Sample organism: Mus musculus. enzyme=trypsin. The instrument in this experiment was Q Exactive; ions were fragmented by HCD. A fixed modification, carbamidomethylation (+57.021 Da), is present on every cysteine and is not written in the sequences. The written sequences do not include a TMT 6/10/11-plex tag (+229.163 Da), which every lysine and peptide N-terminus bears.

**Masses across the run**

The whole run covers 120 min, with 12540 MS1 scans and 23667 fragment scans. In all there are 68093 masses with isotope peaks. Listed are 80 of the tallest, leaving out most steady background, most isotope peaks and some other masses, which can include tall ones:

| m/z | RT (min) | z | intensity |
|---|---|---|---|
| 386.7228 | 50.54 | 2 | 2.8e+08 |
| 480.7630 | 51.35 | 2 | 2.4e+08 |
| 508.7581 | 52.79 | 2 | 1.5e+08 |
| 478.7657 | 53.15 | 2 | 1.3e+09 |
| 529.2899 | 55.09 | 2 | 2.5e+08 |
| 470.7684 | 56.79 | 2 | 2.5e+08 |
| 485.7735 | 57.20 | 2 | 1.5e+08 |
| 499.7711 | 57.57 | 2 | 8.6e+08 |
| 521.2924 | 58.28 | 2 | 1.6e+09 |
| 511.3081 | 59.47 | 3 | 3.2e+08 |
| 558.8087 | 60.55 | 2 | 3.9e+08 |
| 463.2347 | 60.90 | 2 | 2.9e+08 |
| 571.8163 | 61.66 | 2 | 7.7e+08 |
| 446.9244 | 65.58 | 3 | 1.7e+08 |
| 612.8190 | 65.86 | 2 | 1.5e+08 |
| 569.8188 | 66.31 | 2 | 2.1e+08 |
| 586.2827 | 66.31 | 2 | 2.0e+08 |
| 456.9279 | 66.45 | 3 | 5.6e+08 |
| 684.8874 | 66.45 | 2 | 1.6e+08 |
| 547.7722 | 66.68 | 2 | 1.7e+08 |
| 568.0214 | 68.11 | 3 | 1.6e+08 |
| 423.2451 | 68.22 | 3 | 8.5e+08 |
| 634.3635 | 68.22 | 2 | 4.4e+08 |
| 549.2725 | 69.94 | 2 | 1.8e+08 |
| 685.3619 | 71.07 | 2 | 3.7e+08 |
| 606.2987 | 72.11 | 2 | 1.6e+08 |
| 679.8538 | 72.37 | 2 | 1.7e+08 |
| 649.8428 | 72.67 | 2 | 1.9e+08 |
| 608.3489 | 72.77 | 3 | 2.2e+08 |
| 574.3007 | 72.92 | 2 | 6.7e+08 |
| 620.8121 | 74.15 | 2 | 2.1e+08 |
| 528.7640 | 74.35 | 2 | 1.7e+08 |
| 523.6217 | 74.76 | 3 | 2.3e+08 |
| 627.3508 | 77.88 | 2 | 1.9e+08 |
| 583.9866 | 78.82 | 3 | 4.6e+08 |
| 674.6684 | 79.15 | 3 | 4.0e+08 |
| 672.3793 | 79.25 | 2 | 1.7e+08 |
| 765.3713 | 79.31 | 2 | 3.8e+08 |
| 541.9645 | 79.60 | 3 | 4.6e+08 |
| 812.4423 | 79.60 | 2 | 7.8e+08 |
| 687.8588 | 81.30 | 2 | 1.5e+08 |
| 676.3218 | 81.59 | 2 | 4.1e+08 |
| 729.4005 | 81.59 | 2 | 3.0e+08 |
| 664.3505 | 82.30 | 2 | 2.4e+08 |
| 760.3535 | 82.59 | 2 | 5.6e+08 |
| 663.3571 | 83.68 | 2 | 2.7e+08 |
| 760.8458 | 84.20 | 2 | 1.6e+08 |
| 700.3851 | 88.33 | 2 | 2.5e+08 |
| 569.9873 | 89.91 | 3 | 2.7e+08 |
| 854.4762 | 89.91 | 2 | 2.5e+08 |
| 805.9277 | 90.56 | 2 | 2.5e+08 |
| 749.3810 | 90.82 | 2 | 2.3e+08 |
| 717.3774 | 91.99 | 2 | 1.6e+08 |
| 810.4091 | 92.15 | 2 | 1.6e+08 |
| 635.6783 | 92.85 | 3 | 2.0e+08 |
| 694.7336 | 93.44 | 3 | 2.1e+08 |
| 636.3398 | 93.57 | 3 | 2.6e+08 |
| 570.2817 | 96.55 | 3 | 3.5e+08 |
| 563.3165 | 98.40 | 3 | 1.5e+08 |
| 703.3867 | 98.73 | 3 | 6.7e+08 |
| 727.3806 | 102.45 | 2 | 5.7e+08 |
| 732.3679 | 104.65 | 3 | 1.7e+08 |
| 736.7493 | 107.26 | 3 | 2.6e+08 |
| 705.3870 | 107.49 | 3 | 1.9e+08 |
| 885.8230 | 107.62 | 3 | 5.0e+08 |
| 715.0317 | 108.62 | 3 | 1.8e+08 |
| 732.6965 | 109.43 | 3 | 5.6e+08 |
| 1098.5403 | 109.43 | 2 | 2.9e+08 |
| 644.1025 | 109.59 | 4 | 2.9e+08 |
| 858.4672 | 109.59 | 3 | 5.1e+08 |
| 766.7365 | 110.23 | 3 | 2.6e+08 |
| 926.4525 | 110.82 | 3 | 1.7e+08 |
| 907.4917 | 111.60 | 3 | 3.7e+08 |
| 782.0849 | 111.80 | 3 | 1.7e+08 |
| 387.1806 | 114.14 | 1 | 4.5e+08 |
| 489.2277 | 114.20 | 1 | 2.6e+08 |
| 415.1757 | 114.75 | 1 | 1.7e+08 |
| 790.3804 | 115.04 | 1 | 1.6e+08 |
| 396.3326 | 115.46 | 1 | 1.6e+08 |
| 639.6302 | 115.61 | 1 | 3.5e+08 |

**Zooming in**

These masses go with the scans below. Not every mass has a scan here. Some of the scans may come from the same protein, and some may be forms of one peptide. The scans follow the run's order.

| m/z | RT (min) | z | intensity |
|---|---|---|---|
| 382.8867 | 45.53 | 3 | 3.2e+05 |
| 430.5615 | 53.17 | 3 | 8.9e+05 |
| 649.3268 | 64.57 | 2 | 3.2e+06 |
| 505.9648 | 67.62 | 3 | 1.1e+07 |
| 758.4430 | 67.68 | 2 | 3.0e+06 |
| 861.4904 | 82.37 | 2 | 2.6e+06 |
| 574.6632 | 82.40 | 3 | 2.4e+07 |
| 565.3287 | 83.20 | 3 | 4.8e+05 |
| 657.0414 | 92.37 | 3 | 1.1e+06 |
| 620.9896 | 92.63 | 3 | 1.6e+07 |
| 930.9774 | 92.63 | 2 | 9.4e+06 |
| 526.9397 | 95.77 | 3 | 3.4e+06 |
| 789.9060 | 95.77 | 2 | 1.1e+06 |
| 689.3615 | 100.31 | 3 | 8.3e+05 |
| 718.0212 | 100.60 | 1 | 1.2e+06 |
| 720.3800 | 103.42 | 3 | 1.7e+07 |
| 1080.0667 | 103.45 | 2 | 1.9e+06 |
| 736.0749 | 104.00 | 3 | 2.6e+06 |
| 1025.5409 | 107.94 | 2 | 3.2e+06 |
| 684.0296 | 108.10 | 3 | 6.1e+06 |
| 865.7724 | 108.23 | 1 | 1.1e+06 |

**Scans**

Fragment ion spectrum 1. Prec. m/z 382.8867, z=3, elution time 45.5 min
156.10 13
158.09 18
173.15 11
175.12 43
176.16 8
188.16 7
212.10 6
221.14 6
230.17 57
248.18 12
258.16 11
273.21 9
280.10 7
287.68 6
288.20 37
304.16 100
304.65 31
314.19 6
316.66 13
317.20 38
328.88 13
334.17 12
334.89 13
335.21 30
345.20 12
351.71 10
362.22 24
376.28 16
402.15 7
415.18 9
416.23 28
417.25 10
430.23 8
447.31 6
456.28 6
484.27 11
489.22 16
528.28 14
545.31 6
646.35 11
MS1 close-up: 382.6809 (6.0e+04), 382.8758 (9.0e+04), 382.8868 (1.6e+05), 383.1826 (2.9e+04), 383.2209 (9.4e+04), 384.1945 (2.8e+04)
Candidate: DRTQELR
Reliability: secure
Other contenders: -
Protein: Syntaxin-1A (Stx1a, O35526) (or a close relative)
Assignments:
175.12 y1
288.20 y2
417.25 y3
545.31 y4
646.35 y5
345.20 b1
430.23 b5++
158.09 y1-NH3
528.28 y4-NH3
484.27 b2-NH3
317.20 a1
230.17 tag ion

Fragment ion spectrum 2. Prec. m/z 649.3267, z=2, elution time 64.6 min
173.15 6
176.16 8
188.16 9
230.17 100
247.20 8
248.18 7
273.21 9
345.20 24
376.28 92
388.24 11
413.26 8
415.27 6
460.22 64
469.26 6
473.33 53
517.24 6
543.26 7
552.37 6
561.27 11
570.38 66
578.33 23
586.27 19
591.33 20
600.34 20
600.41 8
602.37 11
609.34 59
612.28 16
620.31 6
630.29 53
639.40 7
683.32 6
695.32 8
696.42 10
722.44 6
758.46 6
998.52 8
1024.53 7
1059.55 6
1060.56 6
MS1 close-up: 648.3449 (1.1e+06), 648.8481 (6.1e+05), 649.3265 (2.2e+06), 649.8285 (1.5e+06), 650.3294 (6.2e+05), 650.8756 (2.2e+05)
Candidate: DDTS[+79.9663]PPK
Reliability: secure
Other contenders: -
Protein: Rho GTPase-activating protein 21 (Arhgap21, Q6DFV3)
Assignments:
376.28 y1
473.33 y2
570.38 y3
345.20 b1
460.22 b2
561.27 b3
552.37 y3-H2O
639.40 y4-H3PO4
543.26 b3-H2O
630.29 b4-H3PO4
600.34 precursor-H3PO4++
230.17 tag ion

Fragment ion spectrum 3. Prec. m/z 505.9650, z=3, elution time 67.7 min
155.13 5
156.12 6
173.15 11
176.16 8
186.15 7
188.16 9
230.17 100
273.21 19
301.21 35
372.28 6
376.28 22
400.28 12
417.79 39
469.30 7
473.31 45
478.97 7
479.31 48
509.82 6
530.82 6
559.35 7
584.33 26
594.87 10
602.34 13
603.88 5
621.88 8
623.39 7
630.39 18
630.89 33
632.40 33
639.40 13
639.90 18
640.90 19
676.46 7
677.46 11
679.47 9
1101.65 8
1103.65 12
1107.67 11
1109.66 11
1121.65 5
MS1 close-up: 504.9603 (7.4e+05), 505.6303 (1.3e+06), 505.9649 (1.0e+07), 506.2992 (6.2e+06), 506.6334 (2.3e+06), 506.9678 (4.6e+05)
Candidate: AVS[+79.9663]DTKK
Reliability: secure
Other contenders: -
Protein: Syntaxin-1A (Stx1a, O35526) (or a close relative)
Assignments:
376.28 y1
417.79 y3++
301.21 b1
400.28 b2
509.82 y5-H3PO4++
559.35 y6-H3PO4++
469.30 b3-H3PO4
584.33 b4-H3PO4
273.21 a1
372.28 a2
473.31 precursor-H3PO4+++
230.17 tag ion

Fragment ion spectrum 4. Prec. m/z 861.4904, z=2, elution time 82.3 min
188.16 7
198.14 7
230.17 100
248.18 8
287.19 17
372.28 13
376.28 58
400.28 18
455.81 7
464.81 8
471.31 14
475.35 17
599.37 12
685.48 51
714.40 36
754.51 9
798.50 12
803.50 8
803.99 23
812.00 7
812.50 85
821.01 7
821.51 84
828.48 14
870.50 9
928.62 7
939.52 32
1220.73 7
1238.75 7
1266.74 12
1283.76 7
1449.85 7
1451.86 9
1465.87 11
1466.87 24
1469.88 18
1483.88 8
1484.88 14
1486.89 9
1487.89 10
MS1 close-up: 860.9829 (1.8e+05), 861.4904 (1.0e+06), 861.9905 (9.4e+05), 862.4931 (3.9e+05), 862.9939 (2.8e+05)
Candidate: GIAQDRS[+79.9663]PLVK
Reliability: secure
Other contenders: -
Protein: Rho GTPase-activating protein 21 (Arhgap21, Q6DFV3)
Assignments:
376.28 y1
475.35 y2
685.48 y4
287.19 b1
400.28 b2
471.31 b3
599.37 b4
714.40 b5
870.50 b6
754.51 y5-H3PO4
455.81 y6-H3PO4++
939.52 b7-H3PO4
372.28 a2
812.50 precursor-H3PO4++
230.17 tag ion

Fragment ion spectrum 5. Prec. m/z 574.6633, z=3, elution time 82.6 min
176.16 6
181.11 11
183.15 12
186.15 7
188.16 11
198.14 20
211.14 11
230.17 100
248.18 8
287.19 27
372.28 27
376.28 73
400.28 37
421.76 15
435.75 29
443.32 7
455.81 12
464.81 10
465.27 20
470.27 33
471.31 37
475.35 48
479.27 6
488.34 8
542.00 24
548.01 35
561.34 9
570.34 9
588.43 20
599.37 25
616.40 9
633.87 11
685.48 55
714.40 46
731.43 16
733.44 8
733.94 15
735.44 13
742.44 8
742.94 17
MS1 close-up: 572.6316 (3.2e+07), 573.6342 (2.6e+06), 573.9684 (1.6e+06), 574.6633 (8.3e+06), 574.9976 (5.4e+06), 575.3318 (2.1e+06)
Same neutral mass as scan 4, in a different charge state and at about the same time. The peaks in common include that scan's b1, b2, b3, b4, b5, y1, y2 and y4.
Candidate: GIAQDRS[+79.9663]PLVK
Reliability: secure
Other contenders: -
Protein: Rho GTPase-activating protein 21 (Arhgap21, Q6DFV3)
Assignments:
376.28 y1
475.35 y2
588.43 y3
685.48 y4
479.27 y10+++
287.19 b1
400.28 b2
471.31 b3
599.37 b4
714.40 b5
435.75 b6++
455.81 y6-H3PO4++
470.27 b7-H3PO4++
372.28 a2
443.32 a3
542.00 precursor-H3PO4+++
183.15 int(PL-CO)
211.14 int(PL)
230.17 tag ion

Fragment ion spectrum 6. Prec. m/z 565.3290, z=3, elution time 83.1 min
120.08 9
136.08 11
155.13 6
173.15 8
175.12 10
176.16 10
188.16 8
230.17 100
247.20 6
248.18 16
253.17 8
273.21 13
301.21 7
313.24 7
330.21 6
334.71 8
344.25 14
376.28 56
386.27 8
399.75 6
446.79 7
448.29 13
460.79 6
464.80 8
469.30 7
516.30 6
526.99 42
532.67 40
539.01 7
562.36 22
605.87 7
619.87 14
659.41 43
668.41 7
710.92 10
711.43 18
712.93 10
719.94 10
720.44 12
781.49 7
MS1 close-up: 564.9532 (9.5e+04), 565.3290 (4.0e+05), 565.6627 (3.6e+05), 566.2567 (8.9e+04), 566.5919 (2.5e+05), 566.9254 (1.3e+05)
Candidate: RVGGS[+79.9663]IRPWK
Reliability: secure
Other contenders: -
Protein: Rho GTPase-activating protein 21 (Arhgap21, Q6DFV3)
Assignments:
376.28 y1
562.36 y2
659.41 y3
330.21 y3++
464.80 y5++
386.27 b1
399.75 y4-NH3++
605.87 y9-H3PO4++
668.41 b5-H3PO4
334.71 b5-H3PO4++
781.49 b6-H3PO4
469.30 b7-H3PO4++
532.67 precursor-H3PO4+++
230.17 tag ion

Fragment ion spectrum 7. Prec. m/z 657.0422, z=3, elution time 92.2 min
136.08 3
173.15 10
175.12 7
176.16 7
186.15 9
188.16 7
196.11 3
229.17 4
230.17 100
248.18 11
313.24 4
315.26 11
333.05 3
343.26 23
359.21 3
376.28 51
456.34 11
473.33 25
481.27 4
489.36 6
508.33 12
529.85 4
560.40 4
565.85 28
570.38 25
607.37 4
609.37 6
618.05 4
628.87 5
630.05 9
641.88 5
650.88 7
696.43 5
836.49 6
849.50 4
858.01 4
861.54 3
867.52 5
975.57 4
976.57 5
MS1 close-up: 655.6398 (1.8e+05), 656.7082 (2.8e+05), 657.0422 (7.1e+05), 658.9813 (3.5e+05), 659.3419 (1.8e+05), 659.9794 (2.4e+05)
Candidate: LLSKDDT[+79.9663]SPPK selected as M+1
Reliability: uncertain
Other contenders: LLSKDDTS[+79.9663]PPK selected as M+1 - uncertain
Protein: Rho GTPase-activating protein 21 (Arhgap21, Q6DFV3)
Assignments for the first candidate:
376.28 y1
473.33 y2
570.38 y3
343.26 b1
456.34 b2
508.33 b5++
565.85 b6++
607.37 b7-H3PO4++
650.88 b8-H3PO4++
315.26 a1
230.17 tag ion

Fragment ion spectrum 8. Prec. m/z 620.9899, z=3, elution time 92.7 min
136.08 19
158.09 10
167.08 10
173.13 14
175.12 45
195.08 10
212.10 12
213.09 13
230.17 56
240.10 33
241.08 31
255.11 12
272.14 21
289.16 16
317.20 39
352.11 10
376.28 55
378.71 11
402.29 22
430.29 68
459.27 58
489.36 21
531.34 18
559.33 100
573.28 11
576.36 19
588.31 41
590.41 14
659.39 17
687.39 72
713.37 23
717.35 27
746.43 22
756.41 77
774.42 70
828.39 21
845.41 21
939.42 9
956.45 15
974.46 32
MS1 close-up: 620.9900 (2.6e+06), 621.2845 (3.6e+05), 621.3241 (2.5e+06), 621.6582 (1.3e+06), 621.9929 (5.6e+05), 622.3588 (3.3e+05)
Candidate: SIEQSIEQEEGLNR
Reliability: secure
Other contenders: -
Protein: Syntaxin-1A (Stx1a, O35526)
Assignments:
175.12 y1
289.16 y2
459.27 y4
588.31 y5
717.35 y6
845.41 y7
974.46 y8
317.20 b1
430.29 b2
559.33 b3
687.39 b4
774.42 b5
158.09 y1-NH3
272.14 y2-NH3
828.39 y7-NH3
956.45 y8-H2O
756.41 b5-H2O
402.29 a2
531.34 a3
659.39 a4
746.43 a5
230.17 tag ion

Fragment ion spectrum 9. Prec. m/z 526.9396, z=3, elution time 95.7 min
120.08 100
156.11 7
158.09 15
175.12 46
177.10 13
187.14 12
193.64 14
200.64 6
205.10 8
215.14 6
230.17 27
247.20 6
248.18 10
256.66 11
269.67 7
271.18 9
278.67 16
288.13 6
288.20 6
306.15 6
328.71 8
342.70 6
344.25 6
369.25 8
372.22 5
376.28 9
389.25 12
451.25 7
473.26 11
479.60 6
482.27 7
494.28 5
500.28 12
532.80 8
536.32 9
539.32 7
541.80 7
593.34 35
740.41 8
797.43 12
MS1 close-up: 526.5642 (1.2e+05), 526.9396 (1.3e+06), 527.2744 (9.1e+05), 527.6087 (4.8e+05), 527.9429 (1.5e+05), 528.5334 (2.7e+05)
Candidate: RTS[+79.9663]QGFGFTLR
Reliability: favoured
Other contenders: RT[+79.9663]SQGFGFTLR - outside chance
Protein: Rho GTPase-activating protein 21 (Arhgap21, Q6DFV3)
Assignments for the first candidate:
175.12 y1
288.20 y2
389.25 y3
536.32 y4
593.34 y5
740.41 y6
797.43 y7
193.64 b1++
158.09 y1-NH3
271.18 y2-NH3
372.22 y3-NH3
278.67 b3-H3PO4++
342.70 b4-H3PO4++
473.26 b7-H3PO4++
494.28 precursor-H3PO4+++
177.10 int(GF-CO)
187.14 int(TL-CO)
205.10 int(GF)
215.14 int(TL)
288.13 int(GFT-H2O)
306.15 int(GFT)
120.08 immonium F
230.17 tag ion

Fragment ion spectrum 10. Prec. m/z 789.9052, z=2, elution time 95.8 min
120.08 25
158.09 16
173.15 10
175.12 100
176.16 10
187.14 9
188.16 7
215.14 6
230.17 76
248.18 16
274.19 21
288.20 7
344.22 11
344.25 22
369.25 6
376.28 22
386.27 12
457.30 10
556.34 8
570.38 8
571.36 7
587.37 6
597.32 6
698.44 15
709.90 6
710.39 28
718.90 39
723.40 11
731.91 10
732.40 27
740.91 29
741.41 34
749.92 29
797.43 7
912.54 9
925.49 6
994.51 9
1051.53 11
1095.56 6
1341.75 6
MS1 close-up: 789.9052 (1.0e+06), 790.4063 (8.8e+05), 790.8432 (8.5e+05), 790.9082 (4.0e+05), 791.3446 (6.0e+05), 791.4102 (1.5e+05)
Candidate: RTS[+79.9663]QGFGFTLR
Reliability: probable
Other contenders: -
Protein: Rho GTPase-activating protein 21 (Arhgap21, Q6DFV3)
Assignments:
175.12 y1
288.20 y2
797.43 y7
925.49 y8
386.27 b1
158.09 y1-NH3
994.51 y9-H3PO4
1095.56 y10-H3PO4
556.34 b3-H3PO4
597.32 b9-H3PO4++
740.91 precursor-H3PO4++
120.08 immonium F
230.17 tag ion
741.41 precursor-H3PO4++ 13C

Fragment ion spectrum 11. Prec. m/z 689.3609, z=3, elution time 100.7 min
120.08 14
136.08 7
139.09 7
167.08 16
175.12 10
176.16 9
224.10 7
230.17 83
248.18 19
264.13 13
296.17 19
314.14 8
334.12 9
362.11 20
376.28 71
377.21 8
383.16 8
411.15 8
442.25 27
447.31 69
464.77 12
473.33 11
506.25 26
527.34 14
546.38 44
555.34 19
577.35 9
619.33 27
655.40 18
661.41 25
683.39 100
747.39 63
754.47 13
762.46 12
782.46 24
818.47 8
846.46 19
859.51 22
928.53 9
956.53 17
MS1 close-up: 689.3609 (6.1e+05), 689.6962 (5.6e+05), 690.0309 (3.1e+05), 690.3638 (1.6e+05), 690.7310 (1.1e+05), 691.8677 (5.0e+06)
Candidate: M[+15.9949]EIQVPPS[+79.9663]PTDVAK
Reliability: secure
Other contenders: -
Protein: Rho GTPase-activating protein 21 (Arhgap21, Q6DFV3)
Assignments:
376.28 y1
447.31 y2
546.38 y3
661.41 y4
762.46 y5
859.51 y6
377.21 b1
506.25 b2
619.33 b3
747.39 b4
846.46 b5
928.53 y7-H3PO4
464.77 y7-H3PO4++
442.25 b2-CH4SO
555.34 b3-CH4SO
683.39 b4-CH4SO
782.46 b5-CH4SO
818.47 a5
314.14 int(PTD)
362.11 int(PPS[+79.9663])
230.17 tag ion

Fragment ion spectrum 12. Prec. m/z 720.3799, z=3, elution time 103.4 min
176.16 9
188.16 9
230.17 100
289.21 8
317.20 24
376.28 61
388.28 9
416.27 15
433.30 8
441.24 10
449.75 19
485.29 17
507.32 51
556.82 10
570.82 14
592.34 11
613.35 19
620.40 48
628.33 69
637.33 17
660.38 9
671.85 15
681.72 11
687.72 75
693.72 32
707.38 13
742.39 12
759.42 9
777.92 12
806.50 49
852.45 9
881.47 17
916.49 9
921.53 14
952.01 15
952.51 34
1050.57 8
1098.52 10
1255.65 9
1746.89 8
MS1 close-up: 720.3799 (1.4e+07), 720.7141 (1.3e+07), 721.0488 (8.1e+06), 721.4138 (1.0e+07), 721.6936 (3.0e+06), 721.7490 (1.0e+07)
Candidate: SVS[+79.9663]QERLEDSVLMK
Reliability: secure
Other contenders: -
Protein: Rho GTPase-activating protein 21 (Arhgap21, Q6DFV3)
Assignments:
376.28 y1
507.32 y2
620.40 y3
806.50 y5
921.53 y6
1050.57 y7
660.38 y9++
317.20 b1
416.27 b2
485.29 b3-H3PO4
613.35 b4-H3PO4
742.39 b5-H3PO4
449.75 b6-H3PO4++
570.82 b8-H3PO4++
1255.65 b9-H3PO4
628.33 b9-H3PO4++
671.85 b10-H3PO4++
777.92 b12-H3PO4++
289.21 a1
388.28 a2
687.72 precursor-H3PO4+++
230.17 tag ion

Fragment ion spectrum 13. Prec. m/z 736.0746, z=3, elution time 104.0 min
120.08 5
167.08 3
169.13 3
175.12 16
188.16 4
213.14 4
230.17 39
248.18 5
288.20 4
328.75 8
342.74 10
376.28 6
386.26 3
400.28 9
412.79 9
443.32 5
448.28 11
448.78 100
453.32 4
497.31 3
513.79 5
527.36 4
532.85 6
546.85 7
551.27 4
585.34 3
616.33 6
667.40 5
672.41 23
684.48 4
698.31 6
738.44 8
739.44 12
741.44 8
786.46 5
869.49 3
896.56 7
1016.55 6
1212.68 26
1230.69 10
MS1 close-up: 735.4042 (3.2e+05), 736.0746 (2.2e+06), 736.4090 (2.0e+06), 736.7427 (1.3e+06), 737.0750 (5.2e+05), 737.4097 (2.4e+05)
Candidate: PKPDPVFQS[+79.9663]PSTVLR
Reliability: secure
Other contenders: -
Protein: Eukaryotic translation initiation factor 4 gamma 3 (Eif4g3, Q80XI3)
Assignments:
175.12 y1
288.20 y2
672.41 y6
684.48 b2
342.74 b2++
896.56 b4
448.78 b4++
497.31 b5++
546.85 b6++
1016.55 b14++
869.49 y8-H3PO4
1212.68 y11-H3PO4
667.40 int(KPDP)
120.08 immonium F
230.17 tag ion

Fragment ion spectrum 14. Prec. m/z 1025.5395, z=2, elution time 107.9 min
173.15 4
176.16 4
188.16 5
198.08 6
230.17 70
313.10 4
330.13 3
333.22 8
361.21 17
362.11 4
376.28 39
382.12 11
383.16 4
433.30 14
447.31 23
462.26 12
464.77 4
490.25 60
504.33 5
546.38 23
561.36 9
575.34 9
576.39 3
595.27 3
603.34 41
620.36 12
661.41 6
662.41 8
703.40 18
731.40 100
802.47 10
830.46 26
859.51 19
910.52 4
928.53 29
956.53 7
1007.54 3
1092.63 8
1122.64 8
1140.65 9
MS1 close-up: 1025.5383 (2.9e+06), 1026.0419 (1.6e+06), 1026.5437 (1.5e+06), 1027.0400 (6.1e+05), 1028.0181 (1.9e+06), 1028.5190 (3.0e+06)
Compared with scan 11, the neutral mass is about 16.00 Da lighter. The peaks in common include that scan's y1, y2, y3, y4 and y6. Shifted by that mass: scan 11's b1 to 361.21, b2 to 490.25, b3 to 603.34, b4 to 731.40, b5 to 830.46.
Candidate: MEIQVPPS[+79.9663]PTDVAK
Reliability: secure
Other contenders: -
Protein: Rho GTPase-activating protein 21 (Arhgap21, Q6DFV3)
Assignments:
376.28 y1
447.31 y2
546.38 y3
661.41 y4
859.51 y6
361.21 b1
490.25 b2
603.34 b3
731.40 b4
830.46 b5
928.53 y7-H3PO4
464.77 y7-H3PO4++
1122.64 y9-H3PO4
1007.54 b7-NH3
333.22 a1
462.26 a2
575.34 a3
703.40 a4
802.47 a5
362.11 int(PPS[+79.9663])
230.17 tag ion

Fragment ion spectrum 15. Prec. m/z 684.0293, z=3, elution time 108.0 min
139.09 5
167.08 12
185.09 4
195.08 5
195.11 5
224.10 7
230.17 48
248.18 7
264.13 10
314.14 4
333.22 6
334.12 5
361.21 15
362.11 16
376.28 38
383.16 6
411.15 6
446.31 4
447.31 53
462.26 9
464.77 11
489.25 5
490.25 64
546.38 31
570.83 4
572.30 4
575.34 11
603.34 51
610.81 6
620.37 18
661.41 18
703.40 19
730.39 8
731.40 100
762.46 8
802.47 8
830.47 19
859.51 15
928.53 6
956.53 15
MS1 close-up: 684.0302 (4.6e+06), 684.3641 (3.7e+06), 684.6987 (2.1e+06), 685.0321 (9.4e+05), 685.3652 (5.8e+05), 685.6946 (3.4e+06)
Same neutral mass as scan 14, in a different charge state and at about the same time. Recurring here: that scan's b3, b4, b5, y1, y2, y3, y4 and y6.
Candidate: MEIQVPPS[+79.9663]PTDVAK
Reliability: secure
Other contenders: -
Protein: Rho GTPase-activating protein 21 (Arhgap21, Q6DFV3)
Assignments:
376.28 y1
447.31 y2
546.38 y3
661.41 y4
762.46 y5
859.51 y6
610.81 y9++
361.21 b1
490.25 b2
603.34 b3
731.40 b4
830.47 b5
928.53 y7-H3PO4
464.77 y7-H3PO4++
333.22 a1
462.26 a2
575.34 a3
703.40 a4
802.47 a5
195.11 int(PP)
314.14 int(PTD)
362.11 int(PPS[+79.9663])
230.17 tag ion

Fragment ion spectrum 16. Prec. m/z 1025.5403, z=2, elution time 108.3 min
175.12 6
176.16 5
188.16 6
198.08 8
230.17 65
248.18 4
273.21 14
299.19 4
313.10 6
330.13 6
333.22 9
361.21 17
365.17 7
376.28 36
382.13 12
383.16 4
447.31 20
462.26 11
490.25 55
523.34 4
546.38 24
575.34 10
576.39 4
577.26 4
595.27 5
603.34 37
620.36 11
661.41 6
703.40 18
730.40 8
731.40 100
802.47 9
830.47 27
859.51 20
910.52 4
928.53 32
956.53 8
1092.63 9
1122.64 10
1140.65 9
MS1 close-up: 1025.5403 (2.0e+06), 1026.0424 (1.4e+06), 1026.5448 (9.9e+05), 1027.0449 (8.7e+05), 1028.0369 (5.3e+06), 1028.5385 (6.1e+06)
Same neutral mass as scan 15, at another charge and at about the same time. Shared peaks include scan 15's b3, b4, b5, y1, y2, y3, y4 and y6.
Candidate: MEIQVPPS[+79.9663]PTDVAK
Reliability: secure
Other contenders: -
Protein: Rho GTPase-activating protein 21 (Arhgap21, Q6DFV3)
Assignments:
376.28 y1
447.31 y2
546.38 y3
661.41 y4
859.51 y6
361.21 b1
490.25 b2
603.34 b3
731.40 b4
830.47 b5
928.53 y7-H3PO4
1122.64 y9-H3PO4
333.22 a1
462.26 a2
575.34 a3
703.40 a4
802.47 a5
230.17 tag ion

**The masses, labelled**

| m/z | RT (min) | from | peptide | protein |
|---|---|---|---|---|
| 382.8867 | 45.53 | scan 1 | DRTQELR | Stx1a (or a close relative) |
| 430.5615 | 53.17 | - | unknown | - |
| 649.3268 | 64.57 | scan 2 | DDTS[+79.9663]PPK | Arhgap21 |
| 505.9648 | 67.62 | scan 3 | AVS[+79.9663]DTKK | Stx1a (or a close relative) |
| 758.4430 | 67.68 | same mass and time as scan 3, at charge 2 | AVS[+79.9663]DTKK | Stx1a (or a close relative) |
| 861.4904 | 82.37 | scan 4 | GIAQDRS[+79.9663]PLVK | Arhgap21 |
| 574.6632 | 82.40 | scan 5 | GIAQDRS[+79.9663]PLVK | Arhgap21 |
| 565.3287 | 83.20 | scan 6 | RVGGS[+79.9663]IRPWK | Arhgap21 |
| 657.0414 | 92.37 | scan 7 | LLSKDDT[+79.9663]SPPK selected as M+1 (site uncertain) | Arhgap21 |
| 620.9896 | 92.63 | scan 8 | SIEQSIEQEEGLNR | Stx1a |
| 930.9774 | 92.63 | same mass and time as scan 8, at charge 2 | SIEQSIEQEEGLNR | Stx1a |
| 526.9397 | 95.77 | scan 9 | RTS[+79.9663]QGFGFTLR (site uncertain) | Arhgap21 |
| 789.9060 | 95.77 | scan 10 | RTS[+79.9663]QGFGFTLR | Arhgap21 |
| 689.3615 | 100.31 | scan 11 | M[+15.9949]EIQVPPS[+79.9663]PTDVAK | Arhgap21 |
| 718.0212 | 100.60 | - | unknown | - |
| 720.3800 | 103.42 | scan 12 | SVS[+79.9663]QERLEDSVLMK | Arhgap21 |
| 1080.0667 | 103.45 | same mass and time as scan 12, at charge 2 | SVS[+79.9663]QERLEDSVLMK | Arhgap21 |
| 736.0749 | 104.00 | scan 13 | PKPDPVFQS[+79.9663]PSTVLR | Eif4g3 |
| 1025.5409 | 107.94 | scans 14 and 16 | MEIQVPPS[+79.9663]PTDVAK | Arhgap21 |
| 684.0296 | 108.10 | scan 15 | MEIQVPPS[+79.9663]PTDVAK | Arhgap21 |
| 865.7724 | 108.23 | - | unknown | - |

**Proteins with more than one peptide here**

- Scans 1, 3 and 8: 3 peptides of Syntaxin-1A (Stx1a, O35526). These scans cover residues 3-9, 95-108 and 247-253 of its 288 residues. 2 of the peptides could also come from a close relative.
- Scans 2, 4, 5, 6, 7, 9, 10, 11, 12, 14, 15 and 16: 7 peptides of Rho GTPase-activating protein 21 (Arhgap21, Q6DFV3). These scans cover residues 61-71, 242-255, 452-465, 604-614, 944-953 and 1102-1112 of its 1945 residues.